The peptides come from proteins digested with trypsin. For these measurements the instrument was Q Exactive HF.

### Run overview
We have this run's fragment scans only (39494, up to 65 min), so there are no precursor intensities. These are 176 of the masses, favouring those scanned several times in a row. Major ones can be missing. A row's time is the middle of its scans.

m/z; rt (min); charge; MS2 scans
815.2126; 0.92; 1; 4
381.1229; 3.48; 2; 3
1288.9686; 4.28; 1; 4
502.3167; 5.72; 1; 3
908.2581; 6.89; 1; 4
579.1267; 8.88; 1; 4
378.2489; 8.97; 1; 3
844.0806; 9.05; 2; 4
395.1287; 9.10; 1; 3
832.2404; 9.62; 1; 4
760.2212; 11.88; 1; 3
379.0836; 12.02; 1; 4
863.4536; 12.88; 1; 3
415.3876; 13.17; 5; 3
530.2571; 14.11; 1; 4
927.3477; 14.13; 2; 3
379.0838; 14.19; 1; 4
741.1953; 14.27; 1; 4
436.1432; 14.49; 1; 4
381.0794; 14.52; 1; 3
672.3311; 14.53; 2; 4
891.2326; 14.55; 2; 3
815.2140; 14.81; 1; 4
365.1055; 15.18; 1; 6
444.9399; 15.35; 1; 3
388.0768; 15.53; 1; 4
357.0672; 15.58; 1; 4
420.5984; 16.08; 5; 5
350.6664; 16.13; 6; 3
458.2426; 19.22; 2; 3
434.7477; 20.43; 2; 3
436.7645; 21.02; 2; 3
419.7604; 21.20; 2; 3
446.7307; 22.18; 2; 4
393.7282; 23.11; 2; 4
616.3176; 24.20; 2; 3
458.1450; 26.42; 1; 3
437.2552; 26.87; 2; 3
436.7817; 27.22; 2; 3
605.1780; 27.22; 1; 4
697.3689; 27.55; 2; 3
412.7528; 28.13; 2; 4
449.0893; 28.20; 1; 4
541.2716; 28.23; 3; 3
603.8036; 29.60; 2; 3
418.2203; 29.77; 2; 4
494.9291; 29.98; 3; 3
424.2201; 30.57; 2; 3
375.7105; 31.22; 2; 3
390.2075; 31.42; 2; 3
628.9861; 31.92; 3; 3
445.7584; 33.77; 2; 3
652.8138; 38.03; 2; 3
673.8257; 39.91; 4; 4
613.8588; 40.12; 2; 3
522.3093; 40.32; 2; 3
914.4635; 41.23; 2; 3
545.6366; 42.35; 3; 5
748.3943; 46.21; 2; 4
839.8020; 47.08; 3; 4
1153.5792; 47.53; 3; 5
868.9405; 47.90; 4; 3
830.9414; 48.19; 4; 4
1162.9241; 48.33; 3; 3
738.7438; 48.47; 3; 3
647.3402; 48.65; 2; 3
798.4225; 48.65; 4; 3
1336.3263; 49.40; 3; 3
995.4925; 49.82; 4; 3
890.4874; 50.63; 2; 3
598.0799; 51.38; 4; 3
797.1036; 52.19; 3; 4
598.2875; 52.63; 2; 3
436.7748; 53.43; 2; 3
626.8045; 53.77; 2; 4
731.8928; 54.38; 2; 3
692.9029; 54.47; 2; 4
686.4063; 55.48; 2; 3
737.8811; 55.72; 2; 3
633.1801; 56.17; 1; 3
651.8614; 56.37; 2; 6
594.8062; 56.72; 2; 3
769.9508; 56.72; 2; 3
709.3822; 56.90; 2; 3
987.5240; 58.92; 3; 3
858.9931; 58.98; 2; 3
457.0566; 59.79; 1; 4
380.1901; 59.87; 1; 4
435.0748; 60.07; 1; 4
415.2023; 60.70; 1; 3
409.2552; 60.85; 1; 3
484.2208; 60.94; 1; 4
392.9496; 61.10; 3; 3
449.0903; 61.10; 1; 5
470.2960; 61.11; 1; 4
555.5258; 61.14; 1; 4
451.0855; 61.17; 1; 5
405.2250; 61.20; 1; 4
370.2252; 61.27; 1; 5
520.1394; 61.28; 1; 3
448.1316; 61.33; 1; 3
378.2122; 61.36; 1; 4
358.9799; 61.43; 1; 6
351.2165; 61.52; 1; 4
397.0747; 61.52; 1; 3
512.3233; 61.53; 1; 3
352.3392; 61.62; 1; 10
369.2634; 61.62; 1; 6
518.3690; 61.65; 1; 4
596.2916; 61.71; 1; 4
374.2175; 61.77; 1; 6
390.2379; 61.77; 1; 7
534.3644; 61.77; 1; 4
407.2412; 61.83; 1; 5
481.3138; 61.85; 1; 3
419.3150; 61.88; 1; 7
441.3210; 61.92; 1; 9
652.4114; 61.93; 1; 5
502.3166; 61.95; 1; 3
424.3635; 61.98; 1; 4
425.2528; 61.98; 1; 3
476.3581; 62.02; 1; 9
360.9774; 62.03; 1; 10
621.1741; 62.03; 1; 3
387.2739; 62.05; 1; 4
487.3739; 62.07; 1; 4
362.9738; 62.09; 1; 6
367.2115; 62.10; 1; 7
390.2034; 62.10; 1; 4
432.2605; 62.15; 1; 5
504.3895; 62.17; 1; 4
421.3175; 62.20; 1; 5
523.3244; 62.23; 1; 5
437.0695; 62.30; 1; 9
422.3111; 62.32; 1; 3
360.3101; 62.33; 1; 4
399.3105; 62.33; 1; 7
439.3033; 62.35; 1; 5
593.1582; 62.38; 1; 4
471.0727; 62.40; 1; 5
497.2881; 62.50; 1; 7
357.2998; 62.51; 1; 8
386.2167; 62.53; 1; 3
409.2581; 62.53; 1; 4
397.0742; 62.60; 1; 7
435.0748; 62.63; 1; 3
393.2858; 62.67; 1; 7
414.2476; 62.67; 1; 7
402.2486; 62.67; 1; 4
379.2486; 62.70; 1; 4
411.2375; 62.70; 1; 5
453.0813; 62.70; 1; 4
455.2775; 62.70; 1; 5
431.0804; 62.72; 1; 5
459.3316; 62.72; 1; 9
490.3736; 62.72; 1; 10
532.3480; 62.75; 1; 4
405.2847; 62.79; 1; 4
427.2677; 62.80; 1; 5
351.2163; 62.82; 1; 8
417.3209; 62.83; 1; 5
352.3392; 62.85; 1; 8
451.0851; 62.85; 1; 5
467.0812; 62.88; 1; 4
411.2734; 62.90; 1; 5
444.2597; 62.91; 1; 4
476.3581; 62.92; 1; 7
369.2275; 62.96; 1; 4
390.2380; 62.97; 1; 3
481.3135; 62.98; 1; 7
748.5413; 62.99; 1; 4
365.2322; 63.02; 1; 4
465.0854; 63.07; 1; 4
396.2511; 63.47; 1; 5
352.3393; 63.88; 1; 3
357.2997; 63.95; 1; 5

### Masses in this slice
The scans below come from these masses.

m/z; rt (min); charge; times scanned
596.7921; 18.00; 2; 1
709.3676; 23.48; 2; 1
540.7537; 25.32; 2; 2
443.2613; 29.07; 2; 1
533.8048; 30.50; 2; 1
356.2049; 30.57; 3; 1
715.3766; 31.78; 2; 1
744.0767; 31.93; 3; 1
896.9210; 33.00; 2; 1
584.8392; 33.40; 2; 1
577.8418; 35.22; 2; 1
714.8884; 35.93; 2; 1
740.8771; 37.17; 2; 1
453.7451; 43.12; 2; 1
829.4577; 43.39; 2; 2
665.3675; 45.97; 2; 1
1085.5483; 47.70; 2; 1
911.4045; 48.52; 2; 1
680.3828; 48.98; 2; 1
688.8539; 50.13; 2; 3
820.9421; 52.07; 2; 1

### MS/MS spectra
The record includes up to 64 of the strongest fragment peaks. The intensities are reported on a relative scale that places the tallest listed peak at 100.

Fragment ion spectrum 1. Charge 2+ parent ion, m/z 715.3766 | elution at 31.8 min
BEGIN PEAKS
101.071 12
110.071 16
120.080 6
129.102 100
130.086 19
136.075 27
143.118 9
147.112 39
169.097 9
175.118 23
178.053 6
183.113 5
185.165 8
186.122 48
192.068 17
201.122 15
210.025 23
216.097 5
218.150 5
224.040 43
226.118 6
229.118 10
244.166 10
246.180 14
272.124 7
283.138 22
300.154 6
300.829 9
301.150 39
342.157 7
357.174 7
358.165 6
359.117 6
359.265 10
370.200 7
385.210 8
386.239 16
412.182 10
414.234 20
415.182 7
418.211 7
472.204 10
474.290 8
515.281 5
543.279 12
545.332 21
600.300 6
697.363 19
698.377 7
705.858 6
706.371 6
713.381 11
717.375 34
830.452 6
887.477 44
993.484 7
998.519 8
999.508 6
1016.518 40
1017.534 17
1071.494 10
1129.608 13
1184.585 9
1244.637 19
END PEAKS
Proposed sequence: GKDIEGIGDADLVK (confidence 90%)
Peak annotations:
BEGIN PEAKS
101.071 12 = ?
110.071 16 = ?
120.080 6 = ?
129.102 100 = y1-H2O
130.086 19 = y1-NH3
136.075 27 = ?
143.118 9 = ?
147.112 39 = y1
169.097 9 = b2-NH3
175.118 23 = ?
178.053 6 = ?
183.113 5 = ?
185.165 8 = ?
186.122 48 = b2
192.068 17 = ?
201.122 15 = internal-DI-CO
210.025 23 = ?
216.097 5 = ?
218.150 5 = ?
224.040 43 = ?
226.118 6 = ?
229.118 10 = internal-DI
244.166 10 = ?
246.180 14 = y2
272.124 7 = ?
283.138 22 = b3-H2O
300.154 6 = internal-IEG
300.829 9 = ?
301.150 39 = b3
342.157 7 = ?
357.174 7 = internal-EGIG
358.165 6 = ?
359.117 6 = internal-GDAD
359.265 10 = y3
370.200 7 = ?
385.210 8 = ?
386.239 16 = a4
412.182 10 = ?
414.234 20 = b4
415.182 7 = internal-DIEG
418.211 7 = ?
472.204 10 = ?
474.290 8 = y4
515.281 5 = a5
543.279 12 = b5
545.332 21 = y5
600.300 6 = b6
697.363 19 = ?
698.377 7 = ?
705.858 6 = ?
706.371 6 = p-H2O++
713.381 11 = b7
717.375 34 = y7
830.452 6 = y8
887.477 44 = y9
993.484 7 = ?
998.519 8 = y10-H2O
999.508 6 = y10-NH3
1016.518 40 = y10
1017.534 17 = ?
1071.494 10 = b11
1129.608 13 = y11
1184.585 9 = b12
1244.637 19 = y12
END PEAKS

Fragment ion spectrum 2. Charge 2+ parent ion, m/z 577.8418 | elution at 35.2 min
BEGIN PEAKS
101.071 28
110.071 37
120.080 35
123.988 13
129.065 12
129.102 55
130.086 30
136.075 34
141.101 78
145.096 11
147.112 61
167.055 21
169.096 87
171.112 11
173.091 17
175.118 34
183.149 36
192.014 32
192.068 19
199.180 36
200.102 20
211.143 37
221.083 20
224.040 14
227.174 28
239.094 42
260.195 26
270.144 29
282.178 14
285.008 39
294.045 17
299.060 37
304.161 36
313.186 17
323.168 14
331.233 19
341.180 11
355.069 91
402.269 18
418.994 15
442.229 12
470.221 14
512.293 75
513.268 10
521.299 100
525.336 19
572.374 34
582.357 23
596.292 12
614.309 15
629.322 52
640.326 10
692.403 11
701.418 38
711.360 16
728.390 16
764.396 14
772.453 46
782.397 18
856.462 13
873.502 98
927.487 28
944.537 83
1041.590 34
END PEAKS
Proposed sequence: IPATAEGLAAIK (confidence 99%)
Peak annotations:
BEGIN PEAKS
101.071 28 = ?
110.071 37 = ?
120.080 35 = ?
123.988 13 = ?
129.065 12 = ?
129.102 55 = y1-H2O
130.086 30 = y1-NH3
136.075 34 = ?
141.101 78 = ?
145.096 11 = ?
147.112 61 = y1
167.055 21 = ?
169.096 87 = ?
171.112 11 = ?
173.091 17 = ?
175.118 34 = ?
183.149 36 = a2
192.014 32 = ?
192.068 19 = ?
199.180 36 = ?
200.102 20 = ?
211.143 37 = b2
221.083 20 = ?
224.040 14 = ?
227.174 28 = ?
239.094 42 = ?
260.195 26 = y2
270.144 29 = internal-PAT
282.178 14 = b3
285.008 39 = ?
294.045 17 = ?
299.060 37 = ?
304.161 36 = ?
313.186 17 = internal-GLAA
323.168 14 = ?
331.233 19 = y3
341.180 11 = internal-PATA
355.069 91 = ?
402.269 18 = y4
418.994 15 = ?
442.229 12 = ?
470.221 14 = internal-PATAE
512.293 75 = y11-H2O++
513.268 10 = ?
521.299 100 = y11++
525.336 19 = ?
572.374 34 = y6
582.357 23 = ?
596.292 12 = ?
614.309 15 = ?
629.322 52 = ?
640.326 10 = b7
692.403 11 = ?
701.418 38 = y7
711.360 16 = ?
728.390 16 = ?
764.396 14 = ?
772.453 46 = y8
782.397 18 = ?
856.462 13 = ?
873.502 98 = y9
927.487 28 = ?
944.537 83 = y10
1041.590 34 = y11
END PEAKS

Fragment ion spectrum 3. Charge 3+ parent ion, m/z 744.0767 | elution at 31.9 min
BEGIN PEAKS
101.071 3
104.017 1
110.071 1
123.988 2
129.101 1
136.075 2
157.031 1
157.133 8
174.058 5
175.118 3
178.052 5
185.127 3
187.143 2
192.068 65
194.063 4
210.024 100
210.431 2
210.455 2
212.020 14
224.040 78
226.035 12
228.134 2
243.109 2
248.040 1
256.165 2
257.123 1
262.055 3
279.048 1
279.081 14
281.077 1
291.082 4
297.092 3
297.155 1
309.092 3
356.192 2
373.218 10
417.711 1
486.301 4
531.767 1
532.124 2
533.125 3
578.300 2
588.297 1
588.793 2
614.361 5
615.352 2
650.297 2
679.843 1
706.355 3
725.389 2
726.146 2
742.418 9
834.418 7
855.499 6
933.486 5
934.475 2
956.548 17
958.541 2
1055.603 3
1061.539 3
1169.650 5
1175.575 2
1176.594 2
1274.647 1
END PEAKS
Proposed sequence: AIAANHGAQVQNVTLQQLPTR (confidence 99%)
Peak annotations:
BEGIN PEAKS
101.071 3 = immonium Q
104.017 1 = ?
110.071 1 = immonium H
123.988 2 = ?
129.101 1 = ?
136.075 2 = ?
157.031 1 = ?
157.133 8 = a2
174.058 5 = ?
175.118 3 = y1
178.052 5 = ?
185.127 3 = b2
187.143 2 = ?
192.068 65 = ?
194.063 4 = ?
210.024 100 = ?
210.431 2 = ?
210.455 2 = ?
212.020 14 = ?
224.040 78 = ?
226.035 12 = ?
228.134 2 = ?
243.109 2 = ?
248.040 1 = ?
256.165 2 = b3
257.123 1 = internal-AAN
262.055 3 = ?
279.048 1 = ?
279.081 14 = ?
281.077 1 = ?
291.082 4 = ?
297.092 3 = ?
297.155 1 = ?
309.092 3 = ?
356.192 2 = y3-NH3
373.218 10 = y3
417.711 1 = b9++
486.301 4 = y4
531.767 1 = ?
532.124 2 = ?
533.125 3 = ?
578.300 2 = b6
588.297 1 = b12++
588.793 2 = ?
614.361 5 = y5
615.352 2 = ?
650.297 2 = ?
679.843 1 = b14-NH3++
706.355 3 = b8
725.389 2 = y6-NH3
726.146 2 = ?
742.418 9 = y6
834.418 7 = b9
855.499 6 = y7
933.486 5 = b10
934.475 2 = ?
956.548 17 = y8
958.541 2 = ?
1055.603 3 = y9
1061.539 3 = b11
1169.650 5 = y10
1175.575 2 = b12
1176.594 2 = ?
1274.647 1 = b13
END PEAKS

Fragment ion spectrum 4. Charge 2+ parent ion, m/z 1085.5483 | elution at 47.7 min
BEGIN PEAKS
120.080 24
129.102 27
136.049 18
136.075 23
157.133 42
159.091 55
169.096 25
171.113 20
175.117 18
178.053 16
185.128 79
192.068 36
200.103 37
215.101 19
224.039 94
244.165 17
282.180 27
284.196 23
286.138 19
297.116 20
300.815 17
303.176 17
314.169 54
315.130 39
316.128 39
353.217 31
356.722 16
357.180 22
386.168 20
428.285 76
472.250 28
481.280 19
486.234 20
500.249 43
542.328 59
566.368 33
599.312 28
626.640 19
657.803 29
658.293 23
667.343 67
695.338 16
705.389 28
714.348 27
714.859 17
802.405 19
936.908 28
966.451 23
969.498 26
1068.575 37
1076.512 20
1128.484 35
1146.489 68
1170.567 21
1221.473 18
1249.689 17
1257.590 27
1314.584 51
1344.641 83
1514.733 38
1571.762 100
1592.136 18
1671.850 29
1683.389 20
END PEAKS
Proposed sequence: no peptide assigned

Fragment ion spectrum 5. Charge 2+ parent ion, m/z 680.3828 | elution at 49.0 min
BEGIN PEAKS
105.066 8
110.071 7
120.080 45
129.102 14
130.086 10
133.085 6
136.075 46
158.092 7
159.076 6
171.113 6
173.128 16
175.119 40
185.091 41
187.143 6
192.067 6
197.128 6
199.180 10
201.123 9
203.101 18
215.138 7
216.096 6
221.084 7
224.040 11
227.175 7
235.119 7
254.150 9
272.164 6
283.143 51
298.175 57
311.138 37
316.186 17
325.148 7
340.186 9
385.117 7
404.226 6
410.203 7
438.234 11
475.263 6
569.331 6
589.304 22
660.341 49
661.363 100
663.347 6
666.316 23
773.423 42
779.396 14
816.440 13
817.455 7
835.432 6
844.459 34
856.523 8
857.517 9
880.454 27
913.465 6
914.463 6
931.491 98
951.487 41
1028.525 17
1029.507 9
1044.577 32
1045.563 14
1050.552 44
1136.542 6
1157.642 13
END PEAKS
Proposed sequence: TTLLSAIANATQR (confidence 99%)
Peak annotations:
BEGIN PEAKS
105.066 8 = ?
110.071 7 = ?
120.080 45 = ?
129.102 14 = ?
130.086 10 = ?
133.085 6 = ?
136.075 46 = ?
158.092 7 = y1-NH3
159.076 6 = internal-SA
171.113 6 = ?
173.128 16 = internal-LS-CO
175.119 40 = y1
185.091 41 = b2-H2O
187.143 6 = internal-TL-CO
192.067 6 = ?
197.128 6 = internal-TL-H2O
199.180 10 = internal-LL-CO
201.123 9 = internal-LS
203.101 18 = b2
215.138 7 = internal-TL
216.096 6 = ?
221.084 7 = ?
224.040 11 = ?
227.175 7 = internal-LL
235.119 7 = ?
254.150 9 = ?
272.164 6 = ?
283.143 51 = ?
298.175 57 = b3-H2O
311.138 37 = ?
316.186 17 = b3
325.148 7 = ?
340.186 9 = ?
385.117 7 = ?
404.226 6 = y3
410.203 7 = ?
438.234 11 = ?
475.263 6 = y4
569.331 6 = b6-H2O
589.304 22 = y5
660.341 49 = y6
661.363 100 = ?
663.347 6 = ?
666.316 23 = ?
773.423 42 = y7
779.396 14 = ?
816.440 13 = ?
817.455 7 = ?
835.432 6 = ?
844.459 34 = y8
856.523 8 = ?
857.517 9 = ?
880.454 27 = ?
913.465 6 = ?
914.463 6 = y9-NH3
931.491 98 = y9
951.487 41 = ?
1028.525 17 = ?
1029.507 9 = ?
1044.577 32 = y10
1045.563 14 = ?
1050.552 44 = ?
1136.542 6 = ?
1157.642 13 = ?
END PEAKS
Probable co-eluting peptide: FYVATLFQSER, charge 2, m/z 680.85; its peaks: b2 311.14, b3 410.20, y5 666.32, y7 880.45, y8 951.49, y9 1050.55

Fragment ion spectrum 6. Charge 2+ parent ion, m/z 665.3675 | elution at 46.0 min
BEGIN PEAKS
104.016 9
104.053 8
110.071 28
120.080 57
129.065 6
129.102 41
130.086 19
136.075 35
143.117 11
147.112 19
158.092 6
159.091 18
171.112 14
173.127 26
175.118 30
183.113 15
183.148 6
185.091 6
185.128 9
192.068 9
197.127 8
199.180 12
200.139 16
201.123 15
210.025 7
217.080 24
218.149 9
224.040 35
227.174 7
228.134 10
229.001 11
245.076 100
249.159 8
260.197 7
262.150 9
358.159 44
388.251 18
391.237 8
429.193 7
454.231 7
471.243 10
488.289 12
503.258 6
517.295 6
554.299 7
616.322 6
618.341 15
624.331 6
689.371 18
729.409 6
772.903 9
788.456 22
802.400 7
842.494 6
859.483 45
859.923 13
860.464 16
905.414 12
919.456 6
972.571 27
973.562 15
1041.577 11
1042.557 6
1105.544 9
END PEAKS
Proposed sequence: DEIIAVATEGLAK (confidence 99%)
Peak annotations:
BEGIN PEAKS
104.016 9 = ?
104.053 8 = ?
110.071 28 = ?
120.080 57 = ?
129.065 6 = ?
129.102 41 = y1-H2O
130.086 19 = y1-NH3
136.075 35 = ?
143.117 11 = ?
147.112 19 = y1
158.092 6 = ?
159.091 18 = ?
171.112 14 = ?
173.127 26 = ?
175.118 30 = ?
183.113 15 = ?
183.148 6 = ?
185.091 6 = ?
185.128 9 = ?
192.068 9 = ?
197.127 8 = ?
199.180 12 = ?
200.139 16 = y2-H2O
201.123 15 = y2-NH3
210.025 7 = ?
217.080 24 = a2
218.149 9 = y2
224.040 35 = ?
227.174 7 = ?
228.134 10 = ?
229.001 11 = ?
245.076 100 = b2
249.159 8 = ?
260.197 7 = ?
262.150 9 = ?
358.159 44 = b3
388.251 18 = y4
391.237 8 = ?
429.193 7 = ?
454.231 7 = ?
471.243 10 = b4
488.289 12 = ?
503.258 6 = ?
517.295 6 = y5
554.299 7 = ?
616.322 6 = ?
618.341 15 = y6
624.331 6 = ?
689.371 18 = y7
729.409 6 = ?
772.903 9 = ?
788.456 22 = y8
802.400 7 = ?
842.494 6 = ?
859.483 45 = y9
859.923 13 = ?
860.464 16 = ?
905.414 12 = ?
919.456 6 = ?
972.571 27 = y10
973.562 15 = ?
1041.577 11 = ?
1042.557 6 = ?
1105.544 9 = ?
END PEAKS

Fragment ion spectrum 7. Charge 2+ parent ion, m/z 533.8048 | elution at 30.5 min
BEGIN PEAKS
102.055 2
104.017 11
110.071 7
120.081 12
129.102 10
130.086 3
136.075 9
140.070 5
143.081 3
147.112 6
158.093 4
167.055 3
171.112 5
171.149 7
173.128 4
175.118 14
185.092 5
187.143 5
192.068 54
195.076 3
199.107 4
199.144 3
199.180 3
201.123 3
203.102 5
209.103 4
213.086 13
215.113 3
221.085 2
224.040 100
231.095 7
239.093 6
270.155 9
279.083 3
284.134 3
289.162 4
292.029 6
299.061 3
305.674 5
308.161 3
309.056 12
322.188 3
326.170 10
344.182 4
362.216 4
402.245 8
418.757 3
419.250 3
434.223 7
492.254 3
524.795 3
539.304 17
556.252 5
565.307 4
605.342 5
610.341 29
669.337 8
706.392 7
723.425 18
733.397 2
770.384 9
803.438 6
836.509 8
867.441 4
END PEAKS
Proposed sequence: ETLLAHLNR (confidence 99%)
Peak annotations:
BEGIN PEAKS
102.055 2 = a1
104.017 11 = ?
110.071 7 = immonium H
120.081 12 = ?
129.102 10 = ?
130.086 3 = ?
136.075 9 = ?
140.070 5 = ?
143.081 3 = ?
147.112 6 = ?
158.093 4 = y1-NH3
167.055 3 = ?
171.112 5 = ?
171.149 7 = ?
173.128 4 = ?
175.118 14 = y1
185.092 5 = ?
187.143 5 = ?
192.068 54 = ?
195.076 3 = ?
199.107 4 = ?
199.144 3 = ?
199.180 3 = ?
201.123 3 = ?
203.102 5 = a2
209.103 4 = ?
213.086 13 = b2-H2O
215.113 3 = ?
221.085 2 = ?
224.040 100 = ?
231.095 7 = b2
239.093 6 = ?
270.155 9 = y4++
279.083 3 = ?
284.134 3 = ?
289.162 4 = y2
292.029 6 = ?
299.061 3 = ?
305.674 5 = y5++
308.161 3 = ?
309.056 12 = ?
322.188 3 = internal-LAH
326.170 10 = b3-H2O
344.182 4 = b3
362.216 4 = y6++
402.245 8 = y3
418.757 3 = y7++
419.250 3 = ?
434.223 7 = ?
492.254 3 = ?
524.795 3 = p-H2O++
539.304 17 = y4
556.252 5 = ?
565.307 4 = ?
605.342 5 = ?
610.341 29 = y5
669.337 8 = ?
706.392 7 = y6-NH3
723.425 18 = y6
733.397 2 = ?
770.384 9 = ?
803.438 6 = ?
836.509 8 = y7
867.441 4 = ?
END PEAKS

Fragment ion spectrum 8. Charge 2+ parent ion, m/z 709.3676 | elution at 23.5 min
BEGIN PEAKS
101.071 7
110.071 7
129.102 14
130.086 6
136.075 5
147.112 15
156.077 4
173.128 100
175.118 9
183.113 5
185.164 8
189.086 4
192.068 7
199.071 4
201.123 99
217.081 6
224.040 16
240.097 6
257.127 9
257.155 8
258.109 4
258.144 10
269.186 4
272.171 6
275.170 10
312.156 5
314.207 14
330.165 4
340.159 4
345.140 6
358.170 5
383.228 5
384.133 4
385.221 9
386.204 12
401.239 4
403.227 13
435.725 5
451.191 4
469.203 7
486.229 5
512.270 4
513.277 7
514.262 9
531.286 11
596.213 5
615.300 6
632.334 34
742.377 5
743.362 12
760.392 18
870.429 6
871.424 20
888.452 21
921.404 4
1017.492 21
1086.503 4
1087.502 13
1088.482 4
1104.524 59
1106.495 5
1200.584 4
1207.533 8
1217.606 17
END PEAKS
Proposed sequence: SLLSEQQTQQQK (confidence 99%)
Peak annotations:
BEGIN PEAKS
101.071 7 = immonium Q
110.071 7 = ?
129.102 14 = y1-H2O
130.086 6 = y1-NH3
136.075 5 = ?
147.112 15 = y1
156.077 4 = ?
173.128 100 = a2
175.118 9 = ?
183.113 5 = b2-H2O
185.164 8 = ?
189.086 4 = internal-SE-CO
192.068 7 = ?
199.071 4 = internal-SE-H2O
201.123 99 = b2
217.081 6 = internal-SE
224.040 16 = ?
240.097 6 = internal-EQ-H2O
257.127 9 = ?
257.155 8 = ?
258.109 4 = internal-EQ
258.144 10 = y2-NH3
269.186 4 = ?
272.171 6 = ?
275.170 10 = y2
312.156 5 = internal-LSE-H2O
314.207 14 = b3
330.165 4 = internal-LSE
340.159 4 = internal-QQT-H2O
345.140 6 = internal-SEQ
358.170 5 = internal-QQT
383.228 5 = b4-H2O
384.133 4 = ?
385.221 9 = y3-H2O
386.204 12 = y3-NH3
401.239 4 = b4
403.227 13 = y3
435.725 5 = y7-H2O++
451.191 4 = ?
469.203 7 = ?
486.229 5 = internal-QQTQ
512.270 4 = b5-H2O
513.277 7 = y4-H2O
514.262 9 = y4-NH3
531.286 11 = y4
596.213 5 = ?
615.300 6 = ?
632.334 34 = y5
742.377 5 = y6-H2O
743.362 12 = y6-NH3
760.392 18 = y6
870.429 6 = ?
871.424 20 = y7-NH3
888.452 21 = y7
921.404 4 = ?
1017.492 21 = y8
1086.503 4 = ?
1087.502 13 = y9-NH3
1088.482 4 = ?
1104.524 59 = y9
1106.495 5 = ?
1200.584 4 = y10-NH3
1207.533 8 = ?
1217.606 17 = y10
END PEAKS

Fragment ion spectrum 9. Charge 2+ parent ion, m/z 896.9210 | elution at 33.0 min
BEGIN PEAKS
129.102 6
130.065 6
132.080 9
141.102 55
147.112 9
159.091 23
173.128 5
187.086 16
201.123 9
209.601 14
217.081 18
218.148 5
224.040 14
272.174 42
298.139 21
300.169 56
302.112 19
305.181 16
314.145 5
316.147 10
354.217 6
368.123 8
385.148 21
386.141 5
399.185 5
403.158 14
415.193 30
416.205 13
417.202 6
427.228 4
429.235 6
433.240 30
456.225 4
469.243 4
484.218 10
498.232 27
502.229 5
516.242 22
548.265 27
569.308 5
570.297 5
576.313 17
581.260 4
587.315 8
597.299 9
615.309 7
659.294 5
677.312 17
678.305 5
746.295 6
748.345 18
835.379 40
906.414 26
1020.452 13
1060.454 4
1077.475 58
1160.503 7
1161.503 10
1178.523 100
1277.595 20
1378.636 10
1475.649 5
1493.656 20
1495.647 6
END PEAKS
Proposed sequence: LWDTVTGNASAEDQSAK (confidence 99%)
Peak annotations:
BEGIN PEAKS
129.102 6 = y1-H2O
130.065 6 = ?
132.080 9 = ?
141.102 55 = ?
147.112 9 = y1
159.091 23 = immonium W
173.128 5 = ?
187.086 16 = ?
201.123 9 = y2-NH3
209.601 14 = ?
217.081 18 = internal-DT
218.148 5 = y2
224.040 14 = ?
272.174 42 = a2
298.139 21 = internal-DTV-H2O
300.169 56 = b2
302.112 19 = internal-WD
305.181 16 = y3
314.145 5 = ?
316.147 10 = internal-DTV
354.217 6 = ?
368.123 8 = ?
385.148 21 = internal-WDT-H2O
386.141 5 = ?
399.185 5 = ?
403.158 14 = internal-WDT
415.193 30 = b3
416.205 13 = ?
417.202 6 = ?
427.228 4 = ?
429.235 6 = ?
433.240 30 = y4
456.225 4 = ?
469.243 4 = ?
484.218 10 = ?
498.232 27 = b4-H2O
502.229 5 = internal-WDTV
516.242 22 = b4
548.265 27 = y5
569.308 5 = ?
570.297 5 = ?
576.313 17 = ?
581.260 4 = y12-NH3++
587.315 8 = a5
597.299 9 = b5-H2O
615.309 7 = b5
659.294 5 = y6-H2O
677.312 17 = y6
678.305 5 = ?
746.295 6 = ?
748.345 18 = y7
835.379 40 = y8
906.414 26 = y9
1020.452 13 = y10
1060.454 4 = y11-NH3
1077.475 58 = y11
1160.503 7 = y12-H2O
1161.503 10 = y12-NH3
1178.523 100 = y12
1277.595 20 = y13
1378.636 10 = y14
1475.649 5 = y15-H2O
1493.656 20 = y15
1495.647 6 = ?
END PEAKS

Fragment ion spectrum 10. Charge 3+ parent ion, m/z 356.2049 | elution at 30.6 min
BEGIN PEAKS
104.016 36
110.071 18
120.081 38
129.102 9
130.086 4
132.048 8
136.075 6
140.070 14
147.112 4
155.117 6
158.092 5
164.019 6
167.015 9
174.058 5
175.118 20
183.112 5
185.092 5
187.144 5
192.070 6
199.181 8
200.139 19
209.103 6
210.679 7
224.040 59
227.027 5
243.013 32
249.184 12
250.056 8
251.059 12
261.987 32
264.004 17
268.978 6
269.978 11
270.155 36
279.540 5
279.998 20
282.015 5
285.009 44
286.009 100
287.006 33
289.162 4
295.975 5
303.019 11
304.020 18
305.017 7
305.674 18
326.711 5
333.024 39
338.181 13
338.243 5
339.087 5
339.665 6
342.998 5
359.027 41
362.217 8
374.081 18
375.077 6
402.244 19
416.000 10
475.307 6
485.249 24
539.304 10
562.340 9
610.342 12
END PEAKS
The same neutral mass as scan 7, at another charge and at about the same time. Recurring here: scan 7's y1, y2, y3, y4, y4++, y5, y5++ and y6++.
Proposed sequence: ETLLAHLNR (confidence 99%)
Peak annotations:
BEGIN PEAKS
104.016 36 = ?
110.071 18 = immonium H
120.081 38 = ?
129.102 9 = ?
130.086 4 = ?
132.048 8 = ?
136.075 6 = ?
140.070 14 = ?
147.112 4 = ?
155.117 6 = ?
158.092 5 = y1-NH3
164.019 6 = ?
167.015 9 = ?
174.058 5 = ?
175.118 20 = y1
183.112 5 = ?
185.092 5 = ?
187.144 5 = ?
192.070 6 = ?
199.181 8 = ?
200.139 19 = ?
209.103 6 = ?
210.679 7 = ?
224.040 59 = ?
227.027 5 = ?
243.013 32 = ?
249.184 12 = ?
250.056 8 = ?
251.059 12 = ?
261.987 32 = ?
264.004 17 = ?
268.978 6 = ?
269.978 11 = ?
270.155 36 = y4++
279.540 5 = ?
279.998 20 = ?
282.015 5 = ?
285.009 44 = ?
286.009 100 = ?
287.006 33 = ?
289.162 4 = y2
295.975 5 = ?
303.019 11 = ?
304.020 18 = ?
305.017 7 = ?
305.674 18 = y5++
326.711 5 = ?
333.024 39 = ?
338.181 13 = ?
338.243 5 = ?
339.087 5 = ?
339.665 6 = ?
342.998 5 = ?
359.027 41 = ?
362.217 8 = y6++
374.081 18 = ?
375.077 6 = ?
402.244 19 = y3
416.000 10 = ?
475.307 6 = ?
485.249 24 = ?
539.304 10 = y4
562.340 9 = ?
610.342 12 = y5
END PEAKS

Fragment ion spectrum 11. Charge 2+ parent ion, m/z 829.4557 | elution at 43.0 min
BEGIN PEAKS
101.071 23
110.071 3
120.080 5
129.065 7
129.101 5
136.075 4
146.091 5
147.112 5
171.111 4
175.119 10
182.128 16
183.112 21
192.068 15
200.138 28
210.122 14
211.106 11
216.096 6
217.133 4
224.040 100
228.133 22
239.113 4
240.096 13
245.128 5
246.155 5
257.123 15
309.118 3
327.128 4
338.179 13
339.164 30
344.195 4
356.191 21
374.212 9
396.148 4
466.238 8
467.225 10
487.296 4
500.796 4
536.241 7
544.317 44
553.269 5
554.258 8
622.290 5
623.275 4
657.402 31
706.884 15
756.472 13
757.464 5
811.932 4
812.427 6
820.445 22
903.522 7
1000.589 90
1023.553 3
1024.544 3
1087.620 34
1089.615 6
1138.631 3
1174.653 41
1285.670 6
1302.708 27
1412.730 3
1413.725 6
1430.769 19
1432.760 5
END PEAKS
Proposed sequence: QVQQSSPFVIGLQAR (confidence 99%)
Peak annotations:
BEGIN PEAKS
101.071 23 = a1
110.071 3 = ?
120.080 5 = immonium F
129.065 7 = ?
129.101 5 = ?
136.075 4 = ?
146.091 5 = ?
147.112 5 = ?
171.111 4 = internal-IG
175.119 10 = y1
182.128 16 = ?
183.112 21 = ?
192.068 15 = ?
200.138 28 = a2
210.122 14 = b2-H2O
211.106 11 = b2-NH3
216.096 6 = internal-QS
217.133 4 = internal-PF-CO
224.040 100 = ?
228.133 22 = b2
239.113 4 = ?
240.096 13 = ?
245.128 5 = internal-PF
246.155 5 = y2
257.123 15 = internal-QQ
309.118 3 = ?
327.128 4 = ?
338.179 13 = b3-H2O
339.164 30 = b3-NH3
344.195 4 = internal-PFV
356.191 21 = b3
374.212 9 = y3
396.148 4 = ?
466.238 8 = b4-H2O
467.225 10 = b4-NH3
487.296 4 = y4
500.796 4 = y9++
536.241 7 = ?
544.317 44 = y5
553.269 5 = b5-H2O
554.258 8 = b5-NH3
622.290 5 = ?
623.275 4 = ?
657.402 31 = y6
706.884 15 = y13-H2O++
756.472 13 = y7
757.464 5 = ?
811.932 4 = ?
812.427 6 = ?
820.445 22 = p-H2O++
903.522 7 = ?
1000.589 90 = y9
1023.553 3 = ?
1024.544 3 = ?
1087.620 34 = y10
1089.615 6 = ?
1138.631 3 = ?
1174.653 41 = y11
1285.670 6 = ?
1302.708 27 = y12
1412.730 3 = ?
1413.725 6 = ?
1430.769 19 = y13
1432.760 5 = ?
END PEAKS

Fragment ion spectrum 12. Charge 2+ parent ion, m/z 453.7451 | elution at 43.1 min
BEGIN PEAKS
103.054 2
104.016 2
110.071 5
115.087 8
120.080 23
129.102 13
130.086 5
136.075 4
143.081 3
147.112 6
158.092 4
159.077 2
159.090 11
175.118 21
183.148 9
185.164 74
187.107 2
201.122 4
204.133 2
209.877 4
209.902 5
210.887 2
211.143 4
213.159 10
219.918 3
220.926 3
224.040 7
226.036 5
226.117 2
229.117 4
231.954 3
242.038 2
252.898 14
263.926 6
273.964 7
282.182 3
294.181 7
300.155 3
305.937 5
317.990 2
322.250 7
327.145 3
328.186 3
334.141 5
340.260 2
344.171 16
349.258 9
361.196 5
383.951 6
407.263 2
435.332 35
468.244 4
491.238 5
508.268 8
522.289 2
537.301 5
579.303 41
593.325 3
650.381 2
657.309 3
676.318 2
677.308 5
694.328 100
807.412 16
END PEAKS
Proposed sequence: VIDAFWR (confidence 99%)
Peak annotations:
BEGIN PEAKS
103.054 2 = ?
104.016 2 = ?
110.071 5 = ?
115.087 8 = ?
120.080 23 = immonium F
129.102 13 = ?
130.086 5 = ?
136.075 4 = ?
143.081 3 = ?
147.112 6 = ?
158.092 4 = y1-NH3
159.077 2 = ?
159.090 11 = immonium W
175.118 21 = y1
183.148 9 = ?
185.164 74 = a2
187.107 2 = ?
201.122 4 = internal-ID-CO
204.133 2 = ?
209.877 4 = ?
209.902 5 = ?
210.887 2 = ?
211.143 4 = ?
213.159 10 = b2
219.918 3 = ?
220.926 3 = ?
224.040 7 = ?
226.036 5 = ?
226.117 2 = ?
229.117 4 = internal-ID
231.954 3 = ?
242.038 2 = ?
252.898 14 = ?
263.926 6 = ?
273.964 7 = ?
282.182 3 = ?
294.181 7 = ?
300.155 3 = internal-IDA
305.937 5 = ?
317.990 2 = ?
322.250 7 = ?
327.145 3 = ?
328.186 3 = b3
334.141 5 = internal-DAF
340.260 2 = ?
344.171 16 = y2-NH3
349.258 9 = ?
361.196 5 = y2
383.951 6 = ?
407.263 2 = ?
435.332 35 = ?
468.244 4 = ?
491.238 5 = y3-NH3
508.268 8 = y3
522.289 2 = ?
537.301 5 = ?
579.303 41 = y4
593.325 3 = ?
650.381 2 = ?
657.309 3 = ?
676.318 2 = y5-H2O
677.308 5 = y5-NH3
694.328 100 = y5
807.412 16 = y6
END PEAKS

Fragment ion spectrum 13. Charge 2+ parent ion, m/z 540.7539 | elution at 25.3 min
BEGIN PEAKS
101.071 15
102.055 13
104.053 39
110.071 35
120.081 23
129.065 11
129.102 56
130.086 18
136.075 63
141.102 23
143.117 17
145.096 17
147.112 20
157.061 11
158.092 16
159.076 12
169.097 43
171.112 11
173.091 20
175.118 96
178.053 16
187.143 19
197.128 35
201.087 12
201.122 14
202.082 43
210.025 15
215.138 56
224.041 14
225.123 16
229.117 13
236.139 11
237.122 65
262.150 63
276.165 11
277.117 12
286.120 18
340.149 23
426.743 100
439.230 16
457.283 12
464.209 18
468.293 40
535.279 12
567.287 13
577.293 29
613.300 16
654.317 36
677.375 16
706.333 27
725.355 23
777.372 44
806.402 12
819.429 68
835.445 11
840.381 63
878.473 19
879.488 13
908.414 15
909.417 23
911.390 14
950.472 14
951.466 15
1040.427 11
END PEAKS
Proposed sequence: ATMAELSDSR (confidence 99%)
Peak annotations:
BEGIN PEAKS
101.071 15 = ?
102.055 13 = immonium E
104.053 39 = immonium M
110.071 35 = ?
120.081 23 = ?
129.065 11 = ?
129.102 56 = ?
130.086 18 = ?
136.075 63 = ?
141.102 23 = ?
143.117 17 = ?
145.096 17 = a2
147.112 20 = ?
157.061 11 = ?
158.092 16 = y1-NH3
159.076 12 = ?
169.097 43 = ?
171.112 11 = ?
173.091 20 = b2
175.118 96 = y1
178.053 16 = ?
187.143 19 = ?
197.128 35 = ?
201.087 12 = ?
201.122 14 = ?
202.082 43 = ?
210.025 15 = ?
215.138 56 = ?
224.041 14 = ?
225.123 16 = ?
229.117 13 = ?
236.139 11 = ?
237.122 65 = ?
262.150 63 = y2
276.165 11 = ?
277.117 12 = ?
286.120 18 = b3-H2O
340.149 23 = ?
426.743 100 = ?
439.230 16 = ?
457.283 12 = ?
464.209 18 = y4
468.293 40 = ?
535.279 12 = ?
567.287 13 = ?
577.293 29 = y5
613.300 16 = ?
654.317 36 = ?
677.375 16 = ?
706.333 27 = y6
725.355 23 = ?
777.372 44 = y7
806.402 12 = ?
819.429 68 = ?
835.445 11 = ?
840.381 63 = ?
878.473 19 = ?
879.488 13 = ?
908.414 15 = y8
909.417 23 = ?
911.390 14 = ?
950.472 14 = ?
951.466 15 = ?
1040.427 11 = ?
END PEAKS

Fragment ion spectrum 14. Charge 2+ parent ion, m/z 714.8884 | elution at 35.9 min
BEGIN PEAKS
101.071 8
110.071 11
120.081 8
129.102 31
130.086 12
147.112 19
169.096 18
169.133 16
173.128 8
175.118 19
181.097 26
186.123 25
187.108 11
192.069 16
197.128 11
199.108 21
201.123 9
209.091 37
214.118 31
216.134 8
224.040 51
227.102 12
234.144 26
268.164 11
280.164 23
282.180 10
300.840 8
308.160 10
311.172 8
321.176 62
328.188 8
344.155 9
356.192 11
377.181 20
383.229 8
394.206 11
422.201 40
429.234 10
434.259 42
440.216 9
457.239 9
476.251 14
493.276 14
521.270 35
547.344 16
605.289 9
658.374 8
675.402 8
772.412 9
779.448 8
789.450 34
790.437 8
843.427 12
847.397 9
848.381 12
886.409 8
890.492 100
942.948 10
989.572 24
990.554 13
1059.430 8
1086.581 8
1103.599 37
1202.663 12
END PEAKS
Proposed sequence: EPVNVTNQLLSSK (confidence 99%)
Peak annotations:
BEGIN PEAKS
101.071 8 = immonium Q
110.071 11 = ?
120.081 8 = ?
129.102 31 = y1-H2O
130.086 12 = y1-NH3
147.112 19 = y1
169.096 18 = ?
169.133 16 = internal-PV-CO
173.128 8 = internal-VT-CO
175.118 19 = ?
181.097 26 = ?
186.123 25 = internal-VN-CO
187.108 11 = ?
192.069 16 = ?
197.128 11 = internal-PV
199.108 21 = a2
201.123 9 = internal-VT
209.091 37 = b2-H2O
214.118 31 = internal-VN
216.134 8 = y2-H2O
224.040 51 = ?
227.102 12 = b2
234.144 26 = y2
268.164 11 = ?
280.164 23 = ?
282.180 10 = ?
300.840 8 = ?
308.160 10 = b3-H2O
311.172 8 = internal-PVN
321.176 62 = y3
328.188 8 = ?
344.155 9 = internal-TNQ
356.192 11 = internal-NQL
377.181 20 = ?
383.229 8 = ?
394.206 11 = ?
422.201 40 = b4-H2O
429.234 10 = ?
434.259 42 = y4
440.216 9 = b4
457.239 9 = internal-TNQL
476.251 14 = ?
493.276 14 = ?
521.270 35 = b5-H2O
547.344 16 = y5
605.289 9 = ?
658.374 8 = y6-NH3
675.402 8 = y6
772.412 9 = y7-NH3
779.448 8 = ?
789.450 34 = y7
790.437 8 = ?
843.427 12 = ?
847.397 9 = ?
848.381 12 = ?
886.409 8 = ?
890.492 100 = y8
942.948 10 = ?
989.572 24 = ?
990.554 13 = ?
1059.430 8 = ?
1086.581 8 = y10-NH3
1103.599 37 = y10
1202.663 12 = y11
END PEAKS

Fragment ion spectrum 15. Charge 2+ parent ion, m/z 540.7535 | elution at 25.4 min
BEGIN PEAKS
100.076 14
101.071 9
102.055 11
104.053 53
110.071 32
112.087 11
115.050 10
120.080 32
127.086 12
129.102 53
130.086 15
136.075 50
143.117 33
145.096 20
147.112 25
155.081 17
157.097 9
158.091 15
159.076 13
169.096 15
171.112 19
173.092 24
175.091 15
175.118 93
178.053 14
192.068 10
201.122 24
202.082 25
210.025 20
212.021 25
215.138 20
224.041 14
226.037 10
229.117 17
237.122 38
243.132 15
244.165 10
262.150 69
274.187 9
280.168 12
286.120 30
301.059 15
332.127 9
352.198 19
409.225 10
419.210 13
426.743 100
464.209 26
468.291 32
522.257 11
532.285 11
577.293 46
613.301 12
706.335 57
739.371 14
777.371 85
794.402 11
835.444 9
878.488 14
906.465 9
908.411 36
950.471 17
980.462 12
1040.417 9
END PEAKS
The same precursor as scan 13 and at about the same time. Shared peaks include that scan's b2, y1, y2, y4, y5, y6, y7 and y8.
Proposed sequence: ATMAELSDSR (confidence 99%)
Peak annotations:
BEGIN PEAKS
100.076 14 = ?
101.071 9 = ?
102.055 11 = immonium E
104.053 53 = immonium M
110.071 32 = ?
112.087 11 = immonium R-NH3
115.050 10 = ?
120.080 32 = ?
127.086 12 = ?
129.102 53 = ?
130.086 15 = ?
136.075 50 = ?
143.117 33 = ?
145.096 20 = a2
147.112 25 = ?
155.081 17 = b2-H2O
157.097 9 = ?
158.091 15 = y1-NH3
159.076 13 = ?
169.096 15 = ?
171.112 19 = ?
173.092 24 = b2
175.091 15 = ?
175.118 93 = y1
178.053 14 = ?
192.068 10 = ?
201.122 24 = ?
202.082 25 = ?
210.025 20 = ?
212.021 25 = ?
215.138 20 = ?
224.041 14 = ?
226.037 10 = ?
229.117 17 = ?
237.122 38 = ?
243.132 15 = ?
244.165 10 = ?
262.150 69 = y2
274.187 9 = ?
280.168 12 = ?
286.120 30 = b3-H2O
301.059 15 = ?
332.127 9 = internal-MAE
352.198 19 = ?
409.225 10 = ?
419.210 13 = ?
426.743 100 = ?
464.209 26 = y4
468.291 32 = ?
522.257 11 = ?
532.285 11 = ?
577.293 46 = y5
613.301 12 = ?
706.335 57 = y6
739.371 14 = ?
777.371 85 = y7
794.402 11 = ?
835.444 9 = ?
878.488 14 = ?
906.465 9 = ?
908.411 36 = y8
950.471 17 = ?
980.462 12 = ?
1040.417 9 = ?
END PEAKS

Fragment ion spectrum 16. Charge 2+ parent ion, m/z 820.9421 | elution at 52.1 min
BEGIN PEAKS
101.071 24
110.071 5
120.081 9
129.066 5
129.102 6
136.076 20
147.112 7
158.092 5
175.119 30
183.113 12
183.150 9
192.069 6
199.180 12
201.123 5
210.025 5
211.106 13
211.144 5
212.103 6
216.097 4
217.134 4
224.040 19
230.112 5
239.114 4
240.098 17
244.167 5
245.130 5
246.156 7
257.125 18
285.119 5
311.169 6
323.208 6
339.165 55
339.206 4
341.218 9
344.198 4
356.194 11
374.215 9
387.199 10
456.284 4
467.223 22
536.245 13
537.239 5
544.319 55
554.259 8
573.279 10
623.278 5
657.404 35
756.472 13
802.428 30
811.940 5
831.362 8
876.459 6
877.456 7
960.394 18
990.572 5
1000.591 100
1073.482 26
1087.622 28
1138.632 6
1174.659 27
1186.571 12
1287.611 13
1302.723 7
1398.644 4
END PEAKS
Against scan 11, the neutral mass is about 17.03 Da lighter. Shared peaks include scan 11's y3, y5, y6, y7, y9, y10, y11 and y12. Moved by the same mass: scan 11's b2 to 211.11, b3 to 339.17.
Proposed sequence: (-17.03)-QVQQSSPFVIGLQAR (confidence 99%)
Peak annotations:
BEGIN PEAKS
101.071 24 = immonium Q
110.071 5 = ?
120.081 9 = immonium F
129.066 5 = ?
129.102 6 = ?
136.076 20 = ?
147.112 7 = ?
158.092 5 = y1-NH3
175.119 30 = y1
183.113 12 = a2
183.150 9 = ?
192.069 6 = ?
199.180 12 = ?
201.123 5 = ?
210.025 5 = ?
211.106 13 = b2
211.144 5 = ?
212.103 6 = ?
216.097 4 = internal-QS
217.134 4 = internal-PF-CO
224.040 19 = ?
230.112 5 = ?
239.114 4 = ?
240.098 17 = ?
244.167 5 = ?
245.130 5 = internal-PF
246.156 7 = y2
257.125 18 = internal-QQ
285.119 5 = ?
311.169 6 = a3
323.208 6 = ?
339.165 55 = b3
339.206 4 = ?
341.218 9 = ?
344.198 4 = internal-PFV
356.194 11 = internal-VQQ
374.215 9 = y3
387.199 10 = ?
456.284 4 = ?
467.223 22 = b4
536.245 13 = b5-H2O
537.239 5 = ?
544.319 55 = y5
554.259 8 = b5
573.279 10 = ?
623.278 5 = b6-H2O
657.404 35 = y6
756.472 13 = y7
802.428 30 = ?
811.940 5 = p-H2O++
831.362 8 = ?
876.459 6 = ?
877.456 7 = ?
960.394 18 = ?
990.572 5 = ?
1000.591 100 = y9
1073.482 26 = ?
1087.622 28 = y10
1138.632 6 = ?
1174.659 27 = y11
1186.571 12 = ?
1287.611 13 = ?
1302.723 7 = y12
1398.644 4 = ?
END PEAKS

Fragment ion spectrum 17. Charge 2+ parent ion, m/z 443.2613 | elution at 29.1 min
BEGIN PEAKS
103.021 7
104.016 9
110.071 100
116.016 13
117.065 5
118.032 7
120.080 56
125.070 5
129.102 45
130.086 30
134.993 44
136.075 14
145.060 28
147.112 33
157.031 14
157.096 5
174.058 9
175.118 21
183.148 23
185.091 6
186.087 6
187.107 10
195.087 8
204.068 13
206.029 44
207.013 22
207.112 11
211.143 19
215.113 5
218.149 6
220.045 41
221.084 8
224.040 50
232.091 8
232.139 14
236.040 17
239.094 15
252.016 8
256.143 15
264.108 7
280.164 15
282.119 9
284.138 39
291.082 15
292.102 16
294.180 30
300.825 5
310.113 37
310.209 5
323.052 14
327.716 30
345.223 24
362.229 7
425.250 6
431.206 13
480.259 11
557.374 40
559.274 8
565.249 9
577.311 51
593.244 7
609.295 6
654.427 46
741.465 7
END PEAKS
Proposed sequence: SGSPLVIGR (confidence 99%)
Peak annotations:
BEGIN PEAKS
103.021 7 = ?
104.016 9 = ?
110.071 100 = ?
116.016 13 = ?
117.065 5 = a2
118.032 7 = ?
120.080 56 = ?
125.070 5 = ?
129.102 45 = ?
130.086 30 = ?
134.993 44 = ?
136.075 14 = ?
145.060 28 = b2
147.112 33 = ?
157.031 14 = ?
157.096 5 = ?
174.058 9 = ?
175.118 21 = y1
183.148 23 = ?
185.091 6 = ?
186.087 6 = ?
187.107 10 = ?
195.087 8 = ?
204.068 13 = ?
206.029 44 = ?
207.013 22 = ?
207.112 11 = ?
211.143 19 = ?
215.113 5 = y2-NH3
218.149 6 = ?
220.045 41 = ?
221.084 8 = ?
224.040 50 = ?
232.091 8 = b3
232.139 14 = y2
236.040 17 = ?
239.094 15 = ?
252.016 8 = ?
256.143 15 = ?
264.108 7 = ?
280.164 15 = ?
282.119 9 = ?
284.138 39 = ?
291.082 15 = ?
292.102 16 = ?
294.180 30 = ?
300.825 5 = ?
310.113 37 = ?
310.209 5 = ?
323.052 14 = ?
327.716 30 = y6++
345.223 24 = y3
362.229 7 = y7-H2O++
425.250 6 = ?
431.206 13 = ?
480.259 11 = ?
557.374 40 = y5
559.274 8 = ?
565.249 9 = ?
577.311 51 = ?
593.244 7 = ?
609.295 6 = ?
654.427 46 = y6
741.465 7 = y7
END PEAKS
Probable co-eluting peptide: DGHPWFK, charge 2, m/z 443.71; its peaks: y1 147.11, y2 294.18, b3 310.11, y3 480.26, y4 577.31, b5 593.24

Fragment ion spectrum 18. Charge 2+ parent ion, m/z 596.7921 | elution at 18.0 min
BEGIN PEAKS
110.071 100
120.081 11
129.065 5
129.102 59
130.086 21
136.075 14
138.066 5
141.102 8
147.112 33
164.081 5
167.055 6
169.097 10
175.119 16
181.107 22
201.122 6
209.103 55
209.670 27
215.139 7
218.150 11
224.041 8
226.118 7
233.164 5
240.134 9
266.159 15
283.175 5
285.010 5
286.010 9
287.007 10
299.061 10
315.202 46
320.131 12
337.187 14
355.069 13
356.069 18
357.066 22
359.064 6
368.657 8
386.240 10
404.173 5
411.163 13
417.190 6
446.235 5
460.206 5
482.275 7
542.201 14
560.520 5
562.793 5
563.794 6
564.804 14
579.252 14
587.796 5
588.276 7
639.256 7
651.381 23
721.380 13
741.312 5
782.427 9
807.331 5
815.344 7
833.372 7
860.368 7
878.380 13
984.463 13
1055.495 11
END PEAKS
Proposed sequence: HASDMPPAAPAK (confidence 99%)
Peak annotations:
BEGIN PEAKS
110.071 100 = immonium H
120.081 11 = ?
129.065 5 = ?
129.102 59 = y1-H2O
130.086 21 = y1-NH3
136.075 14 = ?
138.066 5 = ?
141.102 8 = internal-PA-CO
147.112 33 = y1
164.081 5 = ?
167.055 6 = ?
169.097 10 = internal-PA
175.119 16 = ?
181.107 22 = a2
201.122 6 = y2-NH3
209.103 55 = b2
209.670 27 = ?
215.139 7 = ?
218.150 11 = y2
224.041 8 = ?
226.118 7 = ?
233.164 5 = ?
240.134 9 = internal-PAA
266.159 15 = ?
283.175 5 = ?
285.010 5 = ?
286.010 9 = ?
287.007 10 = ?
299.061 10 = ?
315.202 46 = y3
320.131 12 = b6++
337.187 14 = internal-PPAA
355.069 13 = ?
356.069 18 = ?
357.066 22 = ?
359.064 6 = ?
368.657 8 = b7++
386.240 10 = y4
404.173 5 = b8++
411.163 13 = b4
417.190 6 = ?
446.235 5 = ?
460.206 5 = ?
482.275 7 = ?
542.201 14 = b5
560.520 5 = ?
562.793 5 = ?
563.794 6 = ?
564.804 14 = ?
579.252 14 = ?
587.796 5 = ?
588.276 7 = p-NH3++
639.256 7 = b6
651.381 23 = y7
721.380 13 = ?
741.312 5 = ?
782.427 9 = y8
807.331 5 = ?
815.344 7 = ?
833.372 7 = ?
860.368 7 = b9-H2O
878.380 13 = b9
984.463 13 = ?
1055.495 11 = ?
END PEAKS

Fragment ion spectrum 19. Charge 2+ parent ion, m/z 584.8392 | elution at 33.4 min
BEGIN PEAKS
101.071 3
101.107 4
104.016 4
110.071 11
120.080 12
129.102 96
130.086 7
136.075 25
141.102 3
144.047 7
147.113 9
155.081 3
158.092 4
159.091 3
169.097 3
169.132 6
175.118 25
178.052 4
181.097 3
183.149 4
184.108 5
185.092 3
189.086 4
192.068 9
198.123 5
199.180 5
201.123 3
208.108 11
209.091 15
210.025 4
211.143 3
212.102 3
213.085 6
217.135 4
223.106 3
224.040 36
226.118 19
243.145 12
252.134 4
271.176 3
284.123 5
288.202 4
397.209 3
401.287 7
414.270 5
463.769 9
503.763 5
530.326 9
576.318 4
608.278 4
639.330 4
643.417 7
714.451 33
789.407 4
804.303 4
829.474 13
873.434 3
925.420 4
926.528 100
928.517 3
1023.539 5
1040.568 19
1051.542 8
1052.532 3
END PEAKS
Proposed sequence: KNPDALELIR (confidence 99%)
Peak annotations:
BEGIN PEAKS
101.071 3 = ?
101.107 4 = a1
104.016 4 = ?
110.071 11 = ?
120.080 12 = ?
129.102 96 = ?
130.086 7 = ?
136.075 25 = ?
141.102 3 = ?
144.047 7 = ?
147.113 9 = ?
155.081 3 = ?
158.092 4 = y1-NH3
159.091 3 = ?
169.097 3 = ?
169.132 6 = ?
175.118 25 = y1
178.052 4 = ?
181.097 3 = ?
183.149 4 = ?
184.108 5 = internal-NP-CO
185.092 3 = internal-PD-CO
189.086 4 = ?
192.068 9 = ?
198.123 5 = ?
199.180 5 = ?
201.123 3 = ?
208.108 11 = ?
209.091 15 = ?
210.025 4 = ?
211.143 3 = ?
212.102 3 = internal-NP
213.085 6 = internal-PD
217.135 4 = ?
223.106 3 = ?
224.040 36 = ?
226.118 19 = b2-NH3
243.145 12 = b2
252.134 4 = ?
271.176 3 = y2-NH3
284.123 5 = internal-PDA
288.202 4 = y2
397.209 3 = internal-PDAL
401.287 7 = y3
414.270 5 = ?
463.769 9 = y8++
503.763 5 = ?
530.326 9 = y4
576.318 4 = p-NH3++
608.278 4 = ?
639.330 4 = internal-PDALEL
643.417 7 = y5
714.451 33 = y6
789.407 4 = ?
804.303 4 = ?
829.474 13 = y7
873.434 3 = ?
925.420 4 = ?
926.528 100 = y8
928.517 3 = ?
1023.539 5 = y9-NH3
1040.568 19 = y9
1051.542 8 = ?
1052.532 3 = ?
END PEAKS

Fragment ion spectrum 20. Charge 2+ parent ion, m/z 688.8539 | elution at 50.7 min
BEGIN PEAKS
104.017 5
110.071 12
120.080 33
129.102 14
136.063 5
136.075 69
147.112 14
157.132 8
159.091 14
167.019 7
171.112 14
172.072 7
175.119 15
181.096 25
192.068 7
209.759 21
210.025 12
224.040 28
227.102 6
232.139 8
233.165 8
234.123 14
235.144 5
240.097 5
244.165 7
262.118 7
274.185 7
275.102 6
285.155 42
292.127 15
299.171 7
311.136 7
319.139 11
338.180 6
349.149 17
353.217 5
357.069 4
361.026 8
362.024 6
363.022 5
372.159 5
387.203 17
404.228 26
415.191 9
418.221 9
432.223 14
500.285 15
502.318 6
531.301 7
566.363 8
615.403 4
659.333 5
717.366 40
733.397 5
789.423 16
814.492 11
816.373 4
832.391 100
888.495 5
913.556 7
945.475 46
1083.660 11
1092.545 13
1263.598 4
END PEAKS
Proposed sequence: LGNFIN(+0.98)GELWGR (confidence 99%)
Peak annotations:
BEGIN PEAKS
104.017 5 = ?
110.071 12 = ?
120.080 33 = immonium F
129.102 14 = ?
136.063 5 = ?
136.075 69 = ?
147.112 14 = ?
157.132 8 = ?
159.091 14 = immonium W
167.019 7 = ?
171.112 14 = b2
172.072 7 = internal-GN
175.119 15 = y1
181.096 25 = ?
192.068 7 = ?
209.759 21 = ?
210.025 12 = ?
224.040 28 = ?
227.102 6 = ?
232.139 8 = y2
233.165 8 = ?
234.123 14 = internal-NF-CO
235.144 5 = ?
240.097 5 = ?
244.165 7 = ?
262.118 7 = internal-NF
274.185 7 = ?
275.102 6 = ?
285.155 42 = b3
292.127 15 = ?
299.171 7 = ?
311.136 7 = ?
319.139 11 = internal-GNF
338.180 6 = ?
349.149 17 = ?
353.217 5 = ?
357.069 4 = ?
361.026 8 = ?
362.024 6 = ?
363.022 5 = ?
372.159 5 = ?
387.203 17 = ?
404.228 26 = a4
415.191 9 = b4-NH3
418.221 9 = y3
432.223 14 = b4
500.285 15 = ?
502.318 6 = ?
531.301 7 = y4
566.363 8 = ?
615.403 4 = ?
659.333 5 = ?
717.366 40 = ?
733.397 5 = ?
789.423 16 = ?
814.492 11 = ?
816.373 4 = ?
832.391 100 = y7
888.495 5 = ?
913.556 7 = ?
945.475 46 = y8
1083.660 11 = ?
1092.545 13 = y9
1263.598 4 = y11
END PEAKS

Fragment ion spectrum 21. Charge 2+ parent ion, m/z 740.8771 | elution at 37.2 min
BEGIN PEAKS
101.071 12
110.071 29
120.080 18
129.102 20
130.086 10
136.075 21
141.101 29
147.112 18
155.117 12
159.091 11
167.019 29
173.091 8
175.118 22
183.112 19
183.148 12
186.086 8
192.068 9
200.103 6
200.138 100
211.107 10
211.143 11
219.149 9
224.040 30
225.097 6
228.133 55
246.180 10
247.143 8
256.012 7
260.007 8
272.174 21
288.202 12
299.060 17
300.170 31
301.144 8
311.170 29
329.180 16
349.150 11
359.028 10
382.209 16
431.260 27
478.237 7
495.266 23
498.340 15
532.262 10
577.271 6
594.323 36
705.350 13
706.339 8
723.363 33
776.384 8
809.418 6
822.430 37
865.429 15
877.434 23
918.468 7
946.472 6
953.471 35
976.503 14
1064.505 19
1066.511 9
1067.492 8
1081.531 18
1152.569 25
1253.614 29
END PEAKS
Proposed sequence: NLTAQMVEYGQVK (confidence 99%)
Peak annotations:
BEGIN PEAKS
101.071 12 = immonium Q
110.071 29 = ?
120.080 18 = ?
129.102 20 = y1-H2O
130.086 10 = y1-NH3
136.075 21 = immonium Y
141.101 29 = ?
147.112 18 = y1
155.117 12 = ?
159.091 11 = ?
167.019 29 = ?
173.091 8 = internal-TA
175.118 22 = ?
183.112 19 = ?
183.148 12 = ?
186.086 8 = internal-GQ
192.068 9 = ?
200.103 6 = internal-AQ
200.138 100 = a2
211.107 10 = b2-NH3
211.143 11 = ?
219.149 9 = ?
224.040 30 = ?
225.097 6 = ?
228.133 55 = b2
246.180 10 = y2
247.143 8 = ?
256.012 7 = ?
260.007 8 = ?
272.174 21 = ?
288.202 12 = ?
299.060 17 = ?
300.170 31 = ?
301.144 8 = ?
311.170 29 = b3-H2O
329.180 16 = b3
349.150 11 = internal-YGQ
359.028 10 = ?
382.209 16 = b4-H2O
431.260 27 = y4
478.237 7 = ?
495.266 23 = ?
498.340 15 = ?
532.262 10 = y9-H2O++
577.271 6 = ?
594.323 36 = y5
705.350 13 = y6-H2O
706.339 8 = y6-NH3
723.363 33 = y6
776.384 8 = ?
809.418 6 = ?
822.430 37 = y7
865.429 15 = ?
877.434 23 = ?
918.468 7 = ?
946.472 6 = ?
953.471 35 = y8
976.503 14 = ?
1064.505 19 = y9-NH3
1066.511 9 = ?
1067.492 8 = ?
1081.531 18 = y9
1152.569 25 = y10
1253.614 29 = y11
END PEAKS

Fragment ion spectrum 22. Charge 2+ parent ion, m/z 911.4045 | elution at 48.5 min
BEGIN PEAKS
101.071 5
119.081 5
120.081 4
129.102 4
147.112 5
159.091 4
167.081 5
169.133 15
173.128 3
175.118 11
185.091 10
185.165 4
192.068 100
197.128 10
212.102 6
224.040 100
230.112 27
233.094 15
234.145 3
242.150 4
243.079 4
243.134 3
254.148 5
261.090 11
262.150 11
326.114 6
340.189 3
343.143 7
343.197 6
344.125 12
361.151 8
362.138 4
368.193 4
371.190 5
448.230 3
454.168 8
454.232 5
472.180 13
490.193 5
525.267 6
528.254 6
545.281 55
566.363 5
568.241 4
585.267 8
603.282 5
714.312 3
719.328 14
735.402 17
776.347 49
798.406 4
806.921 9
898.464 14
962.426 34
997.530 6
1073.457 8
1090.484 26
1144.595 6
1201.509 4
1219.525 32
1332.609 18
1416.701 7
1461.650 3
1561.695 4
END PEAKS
Proposed sequence: EMTQLEQWGC[+71.0371]PWSR (confidence 90%)
Peak annotations:
BEGIN PEAKS
101.071 5 = immonium Q
119.081 5 = ?
120.081 4 = ?
129.102 4 = ?
147.112 5 = ?
159.091 4 = immonium W
167.081 5 = ?
169.133 15 = ?
173.128 3 = ?
175.118 11 = y1
185.091 10 = ?
185.165 4 = ?
192.068 100 = ?
197.128 10 = ?
212.102 6 = internal-TQ-H2O
224.040 100 = ?
230.112 27 = internal-TQ
233.094 15 = a2
234.145 3 = ?
242.150 4 = internal-QL
243.079 4 = b2-H2O
243.134 3 = internal-LE
254.148 5 = ?
261.090 11 = b2
262.150 11 = y2
326.114 6 = ?
340.189 3 = ?
343.143 7 = internal-MTQ-H2O
343.197 6 = internal-TQL
344.125 12 = b3-H2O
361.151 8 = internal-MTQ
362.138 4 = b3
368.193 4 = ?
371.190 5 = internal-QLE
448.230 3 = y3
454.168 8 = ?
454.232 5 = ?
472.180 13 = b4-H2O
490.193 5 = b4
525.267 6 = ?
528.254 6 = y4-NH3
545.281 55 = y4
566.363 5 = ?
568.241 4 = ?
585.267 8 = b5-H2O
603.282 5 = b5
714.312 3 = b6-H2O
719.328 14 = y5
735.402 17 = ?
776.347 49 = y6
798.406 4 = ?
806.921 9 = ?
898.464 14 = ?
962.426 34 = y7
997.530 6 = ?
1073.457 8 = y8-NH3
1090.484 26 = y8
1144.595 6 = ?
1201.509 4 = y9-H2O
1219.525 32 = y9
1332.609 18 = y10
1416.701 7 = ?
1461.650 3 = ?
1561.695 4 = ?
END PEAKS

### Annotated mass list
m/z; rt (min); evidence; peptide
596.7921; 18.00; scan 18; HASDMPPAAPAK
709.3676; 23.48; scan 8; SLLSEQQTQQQK
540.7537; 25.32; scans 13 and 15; ATMAELSDSR
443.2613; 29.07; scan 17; SGSPLVIGR
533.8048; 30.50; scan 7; ETLLAHLNR
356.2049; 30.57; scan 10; ETLLAHLNR
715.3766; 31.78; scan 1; GKDIEGIGDADLVK
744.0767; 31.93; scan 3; AIAANHGAQVQNVTLQQLPTR
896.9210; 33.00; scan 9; LWDTVTGNASAEDQSAK
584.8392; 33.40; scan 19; KNPDALELIR
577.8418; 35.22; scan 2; IPATAEGLAAIK
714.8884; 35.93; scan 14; EPVNVTNQLLSSK
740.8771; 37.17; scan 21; NLTAQMVEYGQVK
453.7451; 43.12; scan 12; VIDAFWR
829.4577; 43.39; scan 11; QVQQSSPFVIGLQAR
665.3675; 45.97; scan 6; DEIIAVATEGLAK
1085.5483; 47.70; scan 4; unknown
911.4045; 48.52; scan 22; EMTQLEQWGC[+71.0371]PWSR
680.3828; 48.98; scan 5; TTLLSAIANATQR
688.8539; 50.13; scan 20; LGNFIN(+0.98)GELWGR
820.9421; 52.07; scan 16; (-17.03)-QVQQSSPFVIGLQAR